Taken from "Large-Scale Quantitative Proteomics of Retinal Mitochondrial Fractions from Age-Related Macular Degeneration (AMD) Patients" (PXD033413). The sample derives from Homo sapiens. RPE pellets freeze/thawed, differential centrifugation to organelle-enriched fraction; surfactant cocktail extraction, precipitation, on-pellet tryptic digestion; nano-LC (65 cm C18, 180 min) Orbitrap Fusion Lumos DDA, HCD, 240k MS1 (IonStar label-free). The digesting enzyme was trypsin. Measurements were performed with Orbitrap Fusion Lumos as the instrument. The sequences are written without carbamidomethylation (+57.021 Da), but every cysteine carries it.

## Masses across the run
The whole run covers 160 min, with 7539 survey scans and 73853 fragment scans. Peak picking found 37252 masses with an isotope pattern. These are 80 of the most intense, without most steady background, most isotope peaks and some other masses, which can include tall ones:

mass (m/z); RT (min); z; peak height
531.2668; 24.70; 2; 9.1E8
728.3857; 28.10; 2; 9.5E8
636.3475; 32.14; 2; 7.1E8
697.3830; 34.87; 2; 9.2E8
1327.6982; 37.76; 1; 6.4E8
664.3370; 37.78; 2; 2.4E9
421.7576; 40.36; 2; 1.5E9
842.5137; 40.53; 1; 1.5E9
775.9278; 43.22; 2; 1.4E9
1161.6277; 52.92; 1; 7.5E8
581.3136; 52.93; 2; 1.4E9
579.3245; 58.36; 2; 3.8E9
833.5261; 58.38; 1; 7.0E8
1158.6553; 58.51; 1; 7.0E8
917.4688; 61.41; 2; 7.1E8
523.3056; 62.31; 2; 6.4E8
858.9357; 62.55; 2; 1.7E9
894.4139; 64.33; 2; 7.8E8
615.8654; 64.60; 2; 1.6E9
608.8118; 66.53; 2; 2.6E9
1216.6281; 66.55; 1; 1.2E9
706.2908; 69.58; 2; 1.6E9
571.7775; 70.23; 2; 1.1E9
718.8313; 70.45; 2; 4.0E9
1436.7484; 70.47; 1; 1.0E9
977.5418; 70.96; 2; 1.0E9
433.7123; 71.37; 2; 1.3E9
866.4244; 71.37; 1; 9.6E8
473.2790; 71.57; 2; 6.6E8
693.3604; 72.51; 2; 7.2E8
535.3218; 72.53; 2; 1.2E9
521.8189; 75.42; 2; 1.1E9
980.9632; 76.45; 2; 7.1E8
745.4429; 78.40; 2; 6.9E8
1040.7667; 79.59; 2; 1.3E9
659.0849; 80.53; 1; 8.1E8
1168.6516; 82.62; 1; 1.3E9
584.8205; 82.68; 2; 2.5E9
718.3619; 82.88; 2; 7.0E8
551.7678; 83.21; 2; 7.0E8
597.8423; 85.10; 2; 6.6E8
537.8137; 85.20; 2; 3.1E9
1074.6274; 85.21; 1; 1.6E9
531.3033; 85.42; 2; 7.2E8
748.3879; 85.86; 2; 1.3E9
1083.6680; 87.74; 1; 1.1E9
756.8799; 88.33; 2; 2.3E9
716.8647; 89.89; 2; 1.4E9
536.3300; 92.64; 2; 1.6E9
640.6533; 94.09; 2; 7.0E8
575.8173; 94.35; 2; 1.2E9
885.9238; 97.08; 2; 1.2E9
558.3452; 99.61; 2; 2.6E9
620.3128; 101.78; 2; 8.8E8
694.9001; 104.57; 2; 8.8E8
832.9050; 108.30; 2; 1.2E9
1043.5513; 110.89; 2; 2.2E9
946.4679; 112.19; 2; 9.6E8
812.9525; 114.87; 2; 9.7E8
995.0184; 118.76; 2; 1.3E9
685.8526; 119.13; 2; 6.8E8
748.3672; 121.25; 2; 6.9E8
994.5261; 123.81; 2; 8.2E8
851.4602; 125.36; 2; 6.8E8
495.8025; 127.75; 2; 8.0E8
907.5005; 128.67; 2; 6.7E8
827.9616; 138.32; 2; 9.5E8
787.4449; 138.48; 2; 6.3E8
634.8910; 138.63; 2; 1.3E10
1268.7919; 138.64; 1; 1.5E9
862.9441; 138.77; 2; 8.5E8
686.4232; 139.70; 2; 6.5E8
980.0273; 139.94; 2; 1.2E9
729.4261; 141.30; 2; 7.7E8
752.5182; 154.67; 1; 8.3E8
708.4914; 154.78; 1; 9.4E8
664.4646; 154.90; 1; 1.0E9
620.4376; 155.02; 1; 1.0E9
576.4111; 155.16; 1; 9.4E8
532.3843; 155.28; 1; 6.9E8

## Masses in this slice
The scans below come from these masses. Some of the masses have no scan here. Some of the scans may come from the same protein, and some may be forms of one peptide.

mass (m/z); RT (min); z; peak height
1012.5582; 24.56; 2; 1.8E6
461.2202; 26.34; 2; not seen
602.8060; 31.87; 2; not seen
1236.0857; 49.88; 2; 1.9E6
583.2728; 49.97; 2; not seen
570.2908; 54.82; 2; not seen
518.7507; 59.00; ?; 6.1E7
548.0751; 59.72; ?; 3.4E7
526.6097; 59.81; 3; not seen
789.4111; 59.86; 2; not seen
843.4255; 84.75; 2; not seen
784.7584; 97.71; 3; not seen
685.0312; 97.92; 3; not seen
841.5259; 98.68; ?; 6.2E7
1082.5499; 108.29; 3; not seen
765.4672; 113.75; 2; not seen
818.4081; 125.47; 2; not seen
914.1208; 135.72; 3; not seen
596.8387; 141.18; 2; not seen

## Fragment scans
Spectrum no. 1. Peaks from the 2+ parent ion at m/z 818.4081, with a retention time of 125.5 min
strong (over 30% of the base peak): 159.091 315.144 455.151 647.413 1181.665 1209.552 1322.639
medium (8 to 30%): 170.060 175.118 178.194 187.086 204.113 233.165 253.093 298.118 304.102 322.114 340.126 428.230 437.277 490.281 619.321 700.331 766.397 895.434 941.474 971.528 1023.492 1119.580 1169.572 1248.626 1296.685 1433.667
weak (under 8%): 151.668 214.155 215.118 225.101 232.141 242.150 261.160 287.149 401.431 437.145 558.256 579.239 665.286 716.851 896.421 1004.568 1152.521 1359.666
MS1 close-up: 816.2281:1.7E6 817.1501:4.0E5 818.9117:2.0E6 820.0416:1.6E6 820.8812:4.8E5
Best match: DSHDPLPSWAELLR
Match probability: 85%
Close rivals: something unlisted (prob. 15%)
Source protein: Pre-B-cell leukemia transcription factor-interacting protein 1 (PBXIP1, Q96AQ6)
Assigned peaks:
ion	m/z
y10	1181.665
immonium W	159.091
b4	455.151
y8	971.528
b3	340.126
y11	1296.685
y1	175.118
b3-H2O	322.114
b6	665.286
b4-H2O	437.145

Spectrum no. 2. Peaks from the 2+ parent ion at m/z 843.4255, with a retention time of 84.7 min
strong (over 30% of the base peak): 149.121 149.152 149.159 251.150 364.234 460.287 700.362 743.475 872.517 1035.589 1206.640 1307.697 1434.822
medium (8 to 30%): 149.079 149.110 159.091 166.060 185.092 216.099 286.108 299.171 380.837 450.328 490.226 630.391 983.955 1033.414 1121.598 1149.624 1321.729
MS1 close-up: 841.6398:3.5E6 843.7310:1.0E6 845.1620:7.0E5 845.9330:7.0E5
Best match: YSQTGNYELAVALSR(+14.02)
Match probability: 85%
Close rivals: something unlisted (prob. 15%)
Source protein: Dolichyl-diphosphooligosaccharide--protein glycosyltransferase 48 kDa subunit (DDOST, P39656)
Assigned peaks:
ion	m/z
y11	1206.640
y8	872.517
y12	1307.697
y9	1035.589
y4	460.287
y7	743.475
y6	630.391
y10	1149.624

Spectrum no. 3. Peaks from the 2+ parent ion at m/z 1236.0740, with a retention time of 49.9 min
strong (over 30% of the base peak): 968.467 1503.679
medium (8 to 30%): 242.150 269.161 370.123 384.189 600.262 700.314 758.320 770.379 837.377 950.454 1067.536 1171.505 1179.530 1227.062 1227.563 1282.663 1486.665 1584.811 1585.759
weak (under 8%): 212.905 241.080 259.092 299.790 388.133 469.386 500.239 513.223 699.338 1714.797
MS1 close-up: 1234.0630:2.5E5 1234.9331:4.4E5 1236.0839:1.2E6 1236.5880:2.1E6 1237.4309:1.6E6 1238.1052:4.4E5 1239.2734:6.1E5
Best match: LQEEEEESNTSKVPTAVSEDHL
Match probability: 99%
Close rivals: none
Source protein: Choline/ethanolamine transporter FLVCR2 (FLVCR2, Q9UPI3)
Assigned peaks:
ion	m/z
y9	968.467
b13	1503.679
y5	600.262
prec-NH3^2+	1227.563
y2	269.161
y10	1067.536
b13-NH3	1486.665
y12	1282.663
b2	242.150
prec-H2O^2+	1227.062
b6	758.320
y9-H2O	950.454
EEE-H2O internal	370.123
y21^2+	1179.530
y3	384.189
EE-H2O internal	241.080
b4	500.239
EE internal	259.092
EEE internal	388.133

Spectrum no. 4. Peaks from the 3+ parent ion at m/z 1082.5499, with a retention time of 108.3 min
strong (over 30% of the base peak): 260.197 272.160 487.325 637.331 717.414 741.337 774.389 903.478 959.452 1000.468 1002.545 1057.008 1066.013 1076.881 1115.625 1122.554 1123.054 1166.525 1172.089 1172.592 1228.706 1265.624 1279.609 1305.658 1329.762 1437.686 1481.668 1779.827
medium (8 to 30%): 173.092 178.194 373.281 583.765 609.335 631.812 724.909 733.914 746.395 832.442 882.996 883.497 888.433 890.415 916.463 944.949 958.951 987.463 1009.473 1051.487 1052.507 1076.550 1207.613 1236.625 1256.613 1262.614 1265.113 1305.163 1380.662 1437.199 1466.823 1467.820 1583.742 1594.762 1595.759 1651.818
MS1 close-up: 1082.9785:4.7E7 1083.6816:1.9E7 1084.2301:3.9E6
Best match: TAVIDHHNYDISDLGQHTLIVADTENLLK
Match probability: 99%
Close rivals: none
Source protein: Dolichyl-diphosphooligosaccharide--protein glycosyltransferase 48 kDa subunit (DDOST, P39656)
Assigned peaks:
ion	m/z
y9	1002.545
y10	1115.625
b13	1481.668
b20^2+ M+1	1123.054
y8	903.478
y11	1228.706
prec-NH3^3+	1076.881
y12	1329.762
y6	717.414
y2	260.197
b10	1166.525
b21^2+ M+1	1172.592
b3	272.160
b20^2+	1122.554
b17^2+ M+1	959.452
b6	637.331
b13^2+	741.337
b23^2+ M+1	1265.624
y23^2+ M+1	1305.658
b16	1779.827
b7	774.389
b11	1279.609
b19^2+	1066.013
y4	487.325
b19-H2O^2+	1057.008
b18-H2O^2+	1000.468
b21^2+	1172.089
y13 M+1	1467.820
y13	1466.823
b2	173.092
b18^2+	1009.473
prec-H2O^3+	1076.550
y16^2+ M+1	883.497
b8	888.433
a6	609.335
y16^2+	882.996
y7	832.442
b17^2+	958.951
b22^2+	1207.613
b14 M+1	1595.759
b23^2+	1265.113
a7	746.395
b9	1051.487
y13^2+	733.914
y22^2+	1236.625
b14	1594.762
b16^2+	890.415
b26^2+	1437.199
y3	373.281
y23^2+	1305.163
b23-NH3^2+	1256.613
y13-H2O^2+	724.909
b10^2+	583.765

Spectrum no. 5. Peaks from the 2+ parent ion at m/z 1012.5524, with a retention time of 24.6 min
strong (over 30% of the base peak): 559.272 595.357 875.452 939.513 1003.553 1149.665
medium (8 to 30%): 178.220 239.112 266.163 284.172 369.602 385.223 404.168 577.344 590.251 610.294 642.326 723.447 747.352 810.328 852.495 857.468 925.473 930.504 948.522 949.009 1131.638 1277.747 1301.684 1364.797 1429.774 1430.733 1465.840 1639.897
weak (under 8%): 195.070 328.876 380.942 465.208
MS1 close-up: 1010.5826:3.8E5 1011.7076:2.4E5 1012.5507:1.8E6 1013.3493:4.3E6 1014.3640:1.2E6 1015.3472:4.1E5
Best match: KSDLDTSKPLSEKPITHK
Match probability: 99%
Close rivals: none
Source protein: Solute carrier family 12 member 2 (SLC12A2, P55011)
Assigned peaks:
ion	m/z
y10	1149.665
b8	875.452
prec-H2O^2+	1003.553
y8	939.513
y5	595.357
b5	559.272
y2	284.172
b7	747.352
b15	1639.897
b12	1301.684
y12	1364.797
y17^2+	948.522
y13	1465.840
y10-H2O	1131.638
y3	385.223
b13	1429.774
b17-H2O^2+	930.504
y7	852.495
y11	1277.747
y5-H2O	577.344
y2-H2O	266.163
b12-H2O^2+	642.326
y6	723.447
TH internal	239.112

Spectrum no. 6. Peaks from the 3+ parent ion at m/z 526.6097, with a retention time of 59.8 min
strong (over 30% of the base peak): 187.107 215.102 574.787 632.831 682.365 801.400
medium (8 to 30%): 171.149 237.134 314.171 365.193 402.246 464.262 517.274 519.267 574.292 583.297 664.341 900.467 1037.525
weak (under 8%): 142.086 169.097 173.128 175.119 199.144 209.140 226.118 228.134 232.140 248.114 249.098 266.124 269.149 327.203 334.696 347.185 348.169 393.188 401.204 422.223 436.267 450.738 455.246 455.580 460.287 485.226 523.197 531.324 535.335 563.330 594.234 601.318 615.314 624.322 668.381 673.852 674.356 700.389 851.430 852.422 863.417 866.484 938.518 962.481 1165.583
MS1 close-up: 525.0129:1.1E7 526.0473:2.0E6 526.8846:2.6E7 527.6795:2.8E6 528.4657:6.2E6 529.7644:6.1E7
Best match: DVVVQHVHFDGLGR
Match probability: 99%
Close rivals: none
Source protein: Sorting and assembly machinery component 50 homolog (SAMM50, Q9Y512)
Assigned peaks:
ion	m/z
a2	187.107
y7	801.400
y12^2+	682.365
b2	215.102
y11^2+	632.831
y10-NH3^2+	574.787
y9^2+	519.267
y4	402.246
y8	900.467
y6	664.341
y10-H2O^2+	574.292
y9	1037.525
VQH internal	365.193
VV-CO internal	171.149
VVQH internal	464.262
b3	314.171
y10^2+	583.297
y5	517.274
HV internal	237.134
y12^3+ M+1	455.580
y7^2+	401.204
y12^3+	455.246
HV-CO internal	209.140
VV internal	199.144
y1	175.119
b12^2+ M+1	674.356
VQ internal	228.134
y10	1165.583
QH internal	266.124
b12^2+	673.852
y8^2+	450.738
VVQ internal	327.203
y11^3+	422.223
y2	232.140
y11-NH3^2+	624.322

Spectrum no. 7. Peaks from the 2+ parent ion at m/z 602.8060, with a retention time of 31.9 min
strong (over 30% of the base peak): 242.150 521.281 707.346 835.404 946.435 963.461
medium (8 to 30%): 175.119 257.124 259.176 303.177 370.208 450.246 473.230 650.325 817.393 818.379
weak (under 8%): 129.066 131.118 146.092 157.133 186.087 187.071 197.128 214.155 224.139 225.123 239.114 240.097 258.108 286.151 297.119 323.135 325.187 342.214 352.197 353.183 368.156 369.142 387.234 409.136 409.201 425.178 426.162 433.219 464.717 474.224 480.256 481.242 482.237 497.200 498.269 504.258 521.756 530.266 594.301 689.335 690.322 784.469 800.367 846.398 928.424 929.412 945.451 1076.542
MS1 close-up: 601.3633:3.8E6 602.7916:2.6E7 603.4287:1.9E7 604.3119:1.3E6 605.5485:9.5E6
Best match: GALQQGEAFQR
Match probability: 99%
Close rivals: none
Source protein: Pre-B-cell leukemia transcription factor-interacting protein 1 (PBXIP1, Q96AQ6)
Assigned peaks:
ion	m/z
y7	835.404
y6	707.346
b3	242.150
y8	963.461
y4	521.281
y8-NH3	946.435
y8-H2O^2+	473.230
y7-NH3	818.379
y3	450.246
y1	175.119
y5	650.325
y7-H2O	817.393
b4	370.208
y2	303.177
QQ internal	257.124
GEA-H2O internal	240.097
b2	129.066
y9	1076.542
y8-H2O	945.451
y2-NH3	286.151
b4-NH3	353.183
b5	498.269
GE internal	187.071
y6-NH3	690.322
y7-H2O^2+	409.201
y9-NH3^2+	530.266
y3-NH3	433.219
GEA internal	258.108
b3-H2O	224.139
y6-H2O	689.335
y8^2+	482.237
a3	214.155
b4-H2O	352.197
b5-H2O	480.256
QG internal	186.087
b5-NH3	481.242
a4	342.214
y4-NH3	504.258

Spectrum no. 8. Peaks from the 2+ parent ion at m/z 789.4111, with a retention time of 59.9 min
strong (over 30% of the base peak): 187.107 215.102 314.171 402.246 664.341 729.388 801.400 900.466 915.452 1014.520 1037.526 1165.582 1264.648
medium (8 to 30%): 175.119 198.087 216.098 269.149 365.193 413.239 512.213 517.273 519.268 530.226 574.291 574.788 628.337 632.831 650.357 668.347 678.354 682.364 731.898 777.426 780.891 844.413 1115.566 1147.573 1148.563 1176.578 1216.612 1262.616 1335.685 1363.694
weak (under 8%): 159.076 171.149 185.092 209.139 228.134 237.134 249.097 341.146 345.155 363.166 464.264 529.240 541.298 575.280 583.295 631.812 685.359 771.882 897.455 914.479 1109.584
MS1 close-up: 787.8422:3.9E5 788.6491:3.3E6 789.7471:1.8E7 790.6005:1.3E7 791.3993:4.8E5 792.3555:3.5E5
Same neutral mass as scan 6, at another charge and at about the same time. Shared peaks include that scan's y7, y8, y9, y9^2+, y10, y10^2+, y11^2+ and y12^2+.
Best match: DVVVQHVHFDGLGR
Match probability: 99%
Close rivals: none
Source protein: Sorting and assembly machinery component 50 homolog (SAMM50, Q9Y512)
Assigned peaks:
ion	m/z
y7	801.400
y4	402.246
b3	314.171
y9	1037.526
b2	215.102
y8	900.466
y10	1165.582
a2	187.107
y11	1264.648
y6	664.341
b6	678.354
prec-NH3^2+	780.891
y10-NH3^2+	574.788
y9^2+	519.268
b4	413.239
y12^2+	682.364
y10-NH3	1148.563
y11^2+	632.831
b7	777.426
y10-H2O^2+	574.291
y1	175.119
y5	517.273
VQH internal	365.193
a6	650.357
b10	1176.578
y10-H2O	1147.573
y13^2+	731.898
HV internal	237.134
b8	914.479
b8-NH3	897.455
VQ internal	228.134
y10^2+	583.295
HV-CO internal	209.139
b5	541.298
VVQH internal	464.264
Probable second peptide in the scan: QSFTTVADTPENLR/2 at m/z 789.89, with b2 216.098, b3 363.166, y5 628.337, y6 729.388, y7 844.413, y8 915.452, y9 1014.520, y10 1115.566, y11 1216.612

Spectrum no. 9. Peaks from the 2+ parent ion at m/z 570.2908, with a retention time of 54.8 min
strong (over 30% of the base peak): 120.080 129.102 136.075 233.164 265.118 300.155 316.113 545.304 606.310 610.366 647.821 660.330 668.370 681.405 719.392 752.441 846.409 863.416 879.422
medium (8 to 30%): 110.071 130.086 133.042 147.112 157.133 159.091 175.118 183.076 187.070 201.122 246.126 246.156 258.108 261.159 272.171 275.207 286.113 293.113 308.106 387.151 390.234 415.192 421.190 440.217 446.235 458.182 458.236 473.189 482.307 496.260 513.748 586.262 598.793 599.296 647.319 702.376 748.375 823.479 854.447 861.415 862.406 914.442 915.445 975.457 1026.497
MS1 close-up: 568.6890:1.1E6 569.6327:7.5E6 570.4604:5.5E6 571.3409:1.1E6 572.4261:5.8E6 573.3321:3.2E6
Best match: LFCLSEDKK
Match probability: 99%
Close rivals: none
Source protein: Cofilin-1 (CFL1, P23528)
Assigned peaks:
ion	m/z
y7	879.422
y1-H2O	129.102
a2	233.164
immonium F	120.080
y6	719.392
y5	606.310
y2	275.207
y1	147.112
y8	1026.497
y8^2+	513.748
b3	421.190
immonium C(cam)	133.042
b2	261.159
y7^2+	440.217
b8-H2O	975.457
y1-NH3	130.086
y7-H2O	861.415
y3	390.234

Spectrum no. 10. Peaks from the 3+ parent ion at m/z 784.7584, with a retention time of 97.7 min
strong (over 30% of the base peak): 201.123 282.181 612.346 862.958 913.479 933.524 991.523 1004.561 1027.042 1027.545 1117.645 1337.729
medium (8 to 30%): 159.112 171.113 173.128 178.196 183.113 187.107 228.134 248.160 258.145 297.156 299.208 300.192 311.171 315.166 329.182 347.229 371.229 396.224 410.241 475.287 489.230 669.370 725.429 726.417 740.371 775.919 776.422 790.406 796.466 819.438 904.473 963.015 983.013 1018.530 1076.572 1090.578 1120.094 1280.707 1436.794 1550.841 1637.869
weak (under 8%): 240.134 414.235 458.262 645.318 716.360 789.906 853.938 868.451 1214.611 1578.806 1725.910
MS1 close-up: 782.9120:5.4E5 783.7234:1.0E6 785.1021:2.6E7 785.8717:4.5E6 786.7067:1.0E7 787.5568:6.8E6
Best match: ISVAGVTSSNVGYLAHAIHQVTK
Match probability: 99%
Close rivals: none
Source protein: Aspartate aminotransferase, mitochondrial (GOT2, P00505)
Assigned peaks:
ion	m/z
y17^2+	913.479
b3-H2O	282.181
y12	1337.729
y20^2+ M+1	1027.545
y19^2+	991.523
y20^2+	1027.042
b2	201.123
y9	1004.561
y8	933.524
y5	612.346
y16^2+	862.958
y10	1117.645
y7	796.466
a2	173.128
QV internal	228.134
y15^2+	819.438
b2-H2O	183.113
SVA internal	258.145
y4	475.287
y2	248.160
SV-CO internal	159.112
y6	725.429
y13	1436.794
y18^2+	963.015
b3	300.192
y11	1280.707
y14^2+ M+1	776.422
SVAG internal	315.166
y22^2+	1120.094
y21^2+	1076.572
y3	347.229
SV internal	187.107
y19-NH3^2+	983.013
y17-H2O^2+	904.473
b4	371.229
y12^2+	669.370
QVT-H2O internal	311.171
QVT internal	329.182
b5-H2O	410.241
y14	1550.841
VA internal	171.113
y14^2+	775.919
y20-NH3^2+	1018.530
y15	1637.869
SVA-H2O internal	240.134
y4-NH3	458.262

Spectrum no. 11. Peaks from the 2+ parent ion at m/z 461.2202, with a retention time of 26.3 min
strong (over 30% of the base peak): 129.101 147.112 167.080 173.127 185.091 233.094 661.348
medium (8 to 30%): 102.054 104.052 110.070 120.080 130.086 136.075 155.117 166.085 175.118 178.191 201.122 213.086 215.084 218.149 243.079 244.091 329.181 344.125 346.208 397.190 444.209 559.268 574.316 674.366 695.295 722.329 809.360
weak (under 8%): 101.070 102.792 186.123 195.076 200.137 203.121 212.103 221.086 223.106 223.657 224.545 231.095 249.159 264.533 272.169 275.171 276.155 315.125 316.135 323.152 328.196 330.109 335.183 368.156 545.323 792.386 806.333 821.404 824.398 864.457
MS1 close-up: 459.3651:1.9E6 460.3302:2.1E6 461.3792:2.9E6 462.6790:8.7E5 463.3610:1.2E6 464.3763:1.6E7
Best match: EMSIDQAK
Match probability: 99%
Close rivals: none
Source protein: Solute carrier family 12 member 2 (SLC12A2, P55011)
Assigned peaks:
ion	m/z
y6	661.348
a2	233.094
y1-H2O	129.101
y1	147.112
y5	574.316
y2	218.149
y4-NH3	444.209
immonium M	104.052
y3-NH3	329.181
y3	346.208
y2-NH3	201.122
y1-NH3	130.086
a1	102.054
b2-H2O	243.079
DQA internal	315.125
y7	792.386
y3-H2O	328.196
b3-H2O	330.109
y2-H2O	200.137
immonium Q	101.070

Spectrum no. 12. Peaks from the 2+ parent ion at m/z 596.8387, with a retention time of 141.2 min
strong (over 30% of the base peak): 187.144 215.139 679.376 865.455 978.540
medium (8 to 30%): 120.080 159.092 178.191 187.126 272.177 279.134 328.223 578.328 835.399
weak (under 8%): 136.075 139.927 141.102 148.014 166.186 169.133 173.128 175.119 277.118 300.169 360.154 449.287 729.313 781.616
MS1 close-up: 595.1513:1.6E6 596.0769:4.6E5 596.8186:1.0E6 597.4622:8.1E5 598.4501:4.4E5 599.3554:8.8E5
Best match: TLLWTE(+14.02)LFR
Match probability: 60%
Close rivals: TLLWTELFR(+14.02) (prob. 20%); something unlisted (prob. 20%)
The peaks do not settle the modification site.
Source protein: NADH dehydrogenase [ubiquinone] iron-sulfur protein 8, mitochondrial (NDUFS8, O00217), if the peptide is right
Assigned peaks under the best match:
ion	m/z
a2	187.144
y6	865.455
y7	978.540
y5	679.376
b2	215.139
immonium F	120.080
y4	578.328
b3	328.223
immonium W	159.092
LW-CO internal	272.177
y1	175.119
LW internal	300.169

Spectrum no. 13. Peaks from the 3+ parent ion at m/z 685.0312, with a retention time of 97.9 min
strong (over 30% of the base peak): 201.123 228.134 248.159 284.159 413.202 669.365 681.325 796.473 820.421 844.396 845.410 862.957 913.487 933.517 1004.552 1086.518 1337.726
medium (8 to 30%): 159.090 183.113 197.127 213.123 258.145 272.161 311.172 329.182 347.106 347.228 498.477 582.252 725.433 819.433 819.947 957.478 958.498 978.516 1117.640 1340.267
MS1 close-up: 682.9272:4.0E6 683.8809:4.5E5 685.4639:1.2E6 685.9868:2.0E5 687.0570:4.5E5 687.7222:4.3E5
Relative to scan 10, this peptide measures about 299.18 Da lighter. The peaks in common include scan 10's y8, y9, y10, y12, y12^2+, y15^2+, y16^2+ and y17^2+.
Best match: AGVTSSNVGYLAHAIHQVTK
Match probability: 99%
Close rivals: none
Source protein: Aspartate aminotransferase, mitochondrial (GOT2, P00505)
Assigned peaks:
ion	m/z
y17^2+	913.487
y16^2+	862.957
y9	1004.552
y12	1337.726
VT internal	201.123
y12^2+	669.365
y8	933.517
b17-NH3^2+	845.410
b3	228.134
y2	248.159
y7	796.473
b4-H2O	311.172
y15^2+	819.433
b4	329.182
y3	347.228
y10	1117.640
y6	725.433
GVT internal	258.145
VT-H2O internal	183.113

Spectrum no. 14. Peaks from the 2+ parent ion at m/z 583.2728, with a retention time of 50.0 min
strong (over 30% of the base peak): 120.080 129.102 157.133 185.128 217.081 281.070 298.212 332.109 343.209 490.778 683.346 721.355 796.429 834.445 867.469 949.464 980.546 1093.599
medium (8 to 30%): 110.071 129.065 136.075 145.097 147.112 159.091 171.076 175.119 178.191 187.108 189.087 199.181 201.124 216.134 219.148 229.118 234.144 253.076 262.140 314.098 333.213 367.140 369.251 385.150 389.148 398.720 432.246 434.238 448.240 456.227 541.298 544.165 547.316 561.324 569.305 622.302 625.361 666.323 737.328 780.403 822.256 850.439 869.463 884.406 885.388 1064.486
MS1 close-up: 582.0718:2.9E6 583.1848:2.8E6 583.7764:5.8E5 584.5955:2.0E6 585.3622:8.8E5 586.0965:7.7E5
Best match: TDDLCLDVSK
Match probability: 99%
Close rivals: none
Source protein: Polypeptide N-acetylgalactosaminyltransferase 1 (GALNT1, Q10472)
Assigned peaks:
ion	m/z
y6	721.355
b3	332.109
y8	949.464
b2	217.081
y1-H2O	129.102
y7	834.445
y1	147.112
DLC internal	389.148
a2	189.087
y4	448.240
y5	561.324
y2	234.144
y9	1064.486
y3	333.213
b3-H2O	314.098
y2-H2O	216.134
Probable second peptide in the scan: ALLALNHGLDK/2 at m/z 582.84, with b2 185.128, y2 262.140, b3 298.212, b4 369.251, y4 432.246, y5 569.305, y6 683.346, y7 796.429, y8 867.469, y9 980.546

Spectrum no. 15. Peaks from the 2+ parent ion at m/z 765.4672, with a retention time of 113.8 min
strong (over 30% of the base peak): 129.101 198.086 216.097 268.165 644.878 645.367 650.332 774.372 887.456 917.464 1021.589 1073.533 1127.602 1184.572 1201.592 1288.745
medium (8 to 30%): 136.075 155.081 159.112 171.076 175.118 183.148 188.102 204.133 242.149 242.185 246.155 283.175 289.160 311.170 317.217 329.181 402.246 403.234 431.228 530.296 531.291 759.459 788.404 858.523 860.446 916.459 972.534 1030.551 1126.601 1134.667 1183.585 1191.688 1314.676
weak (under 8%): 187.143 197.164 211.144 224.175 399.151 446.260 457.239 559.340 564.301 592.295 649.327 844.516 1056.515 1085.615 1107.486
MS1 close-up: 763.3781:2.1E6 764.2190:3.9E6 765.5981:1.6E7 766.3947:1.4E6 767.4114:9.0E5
Best match: KIPGIYVLSLEIGK
Match probability: 99%
Close rivals: none
Source protein: Palmitoyl-protein thioesterase 1 (PPT1, P50897)
Assigned peaks:
ion	m/z
y1-H2O	129.101
y12	1288.745
y12^2+	644.878
y9	1021.589
IPG internal	268.165
y7	759.459
y2	204.133
y8	858.523
PGIYV internal	530.296
y11	1191.688
PGIY internal	431.228
b2	242.185
y3	317.217
immonium Y	136.075
y10	1134.667
y5	559.340
y4	446.260
b2-H2O	224.175
Probable second peptide in the scan: NTIQWLENELNR/2 at m/z 765.39, with y1 175.118, b2 216.097, y2 289.160, b3 329.181, y3 402.246, b4 457.239, y6 774.372, y7 887.456, y8 1073.533, y9 1201.592, y10 1314.676

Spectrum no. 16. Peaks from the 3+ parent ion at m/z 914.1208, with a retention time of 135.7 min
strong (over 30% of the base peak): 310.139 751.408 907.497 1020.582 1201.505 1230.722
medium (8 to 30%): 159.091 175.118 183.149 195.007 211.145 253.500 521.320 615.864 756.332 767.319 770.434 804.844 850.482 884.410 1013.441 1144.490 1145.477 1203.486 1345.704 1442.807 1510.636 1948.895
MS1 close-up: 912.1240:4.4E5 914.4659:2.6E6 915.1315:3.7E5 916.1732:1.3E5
Best match: SSWWTHVEMGPPDPILGVTEAFKR
Match probability: 99%
Close rivals: none
Source protein: Aspartate aminotransferase, mitochondrial (GOT2, P00505)
Assigned peaks:
ion	m/z
y8	907.497
y9	1020.582
b10	1201.505
y11	1230.722
PPD internal	310.139
y6	751.408
b8	1013.441
PI-CO internal	183.149
b13	1510.636
y11^2+	615.864
immonium W	159.091
b9	1144.490
y13	1442.807
b7	884.410
y14^2+	770.434
y1	175.118
y7	850.482
b6-H2O	767.319
y4	521.320
PI internal	211.145

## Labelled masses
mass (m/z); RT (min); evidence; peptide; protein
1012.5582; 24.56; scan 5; KSDLDTSKPLSEKPITHK; SLC12A2
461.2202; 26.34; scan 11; EMSIDQAK; SLC12A2
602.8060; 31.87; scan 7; GALQQGEAFQR; PBXIP1
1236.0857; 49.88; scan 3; LQEEEEESNTSKVPTAVSEDHL; FLVCR2
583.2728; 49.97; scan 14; TDDLCLDVSK; GALNT1
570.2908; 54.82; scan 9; LFCLSEDKK; CFL1
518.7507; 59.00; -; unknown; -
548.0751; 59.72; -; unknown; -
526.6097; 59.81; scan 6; DVVVQHVHFDGLGR; SAMM50
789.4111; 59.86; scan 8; DVVVQHVHFDGLGR; SAMM50
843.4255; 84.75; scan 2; YSQTGNYELAVALSR(+14.02); DDOST
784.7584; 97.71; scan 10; ISVAGVTSSNVGYLAHAIHQVTK; GOT2
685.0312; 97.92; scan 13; AGVTSSNVGYLAHAIHQVTK; GOT2
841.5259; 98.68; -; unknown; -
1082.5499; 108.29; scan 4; TAVIDHHNYDISDLGQHTLIVADTENLLK; DDOST
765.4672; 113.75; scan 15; KIPGIYVLSLEIGK; PPT1
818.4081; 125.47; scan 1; DSHDPLPSWAELLR; PBXIP1
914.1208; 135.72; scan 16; SSWWTHVEMGPPDPILGVTEAFKR; GOT2
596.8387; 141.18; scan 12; TLLWTE(+14.02)LFR (uncertain); NDUFS8, if the peptide is right

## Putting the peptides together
- Scans 1 and 7: 2 peptides of Pre-B-cell leukemia transcription factor-interacting protein 1 (PBXIP1, Q96AQ6). These scans cover residues 315-325 and 566-579 of its 731 residues.
- Scans 2 and 4: 2 peptides of Dolichyl-diphosphooligosaccharide--protein glycosyltransferase 48 kDa subunit (DDOST, P39656). These scans cover residues 154-182 and 283-297 of its 456 residues.
- Scans 5 and 11: 2 peptides of Solute carrier family 12 member 2 (SLC12A2, P55011). These scans cover residues 834-841 and 959-976 of its 1212 residues.
- Scans 10, 13 and 16: 3 peptides of Aspartate aminotransferase, mitochondrial (GOT2, P00505). These scans cover residues 30-53 and 408-430 of its 430 residues.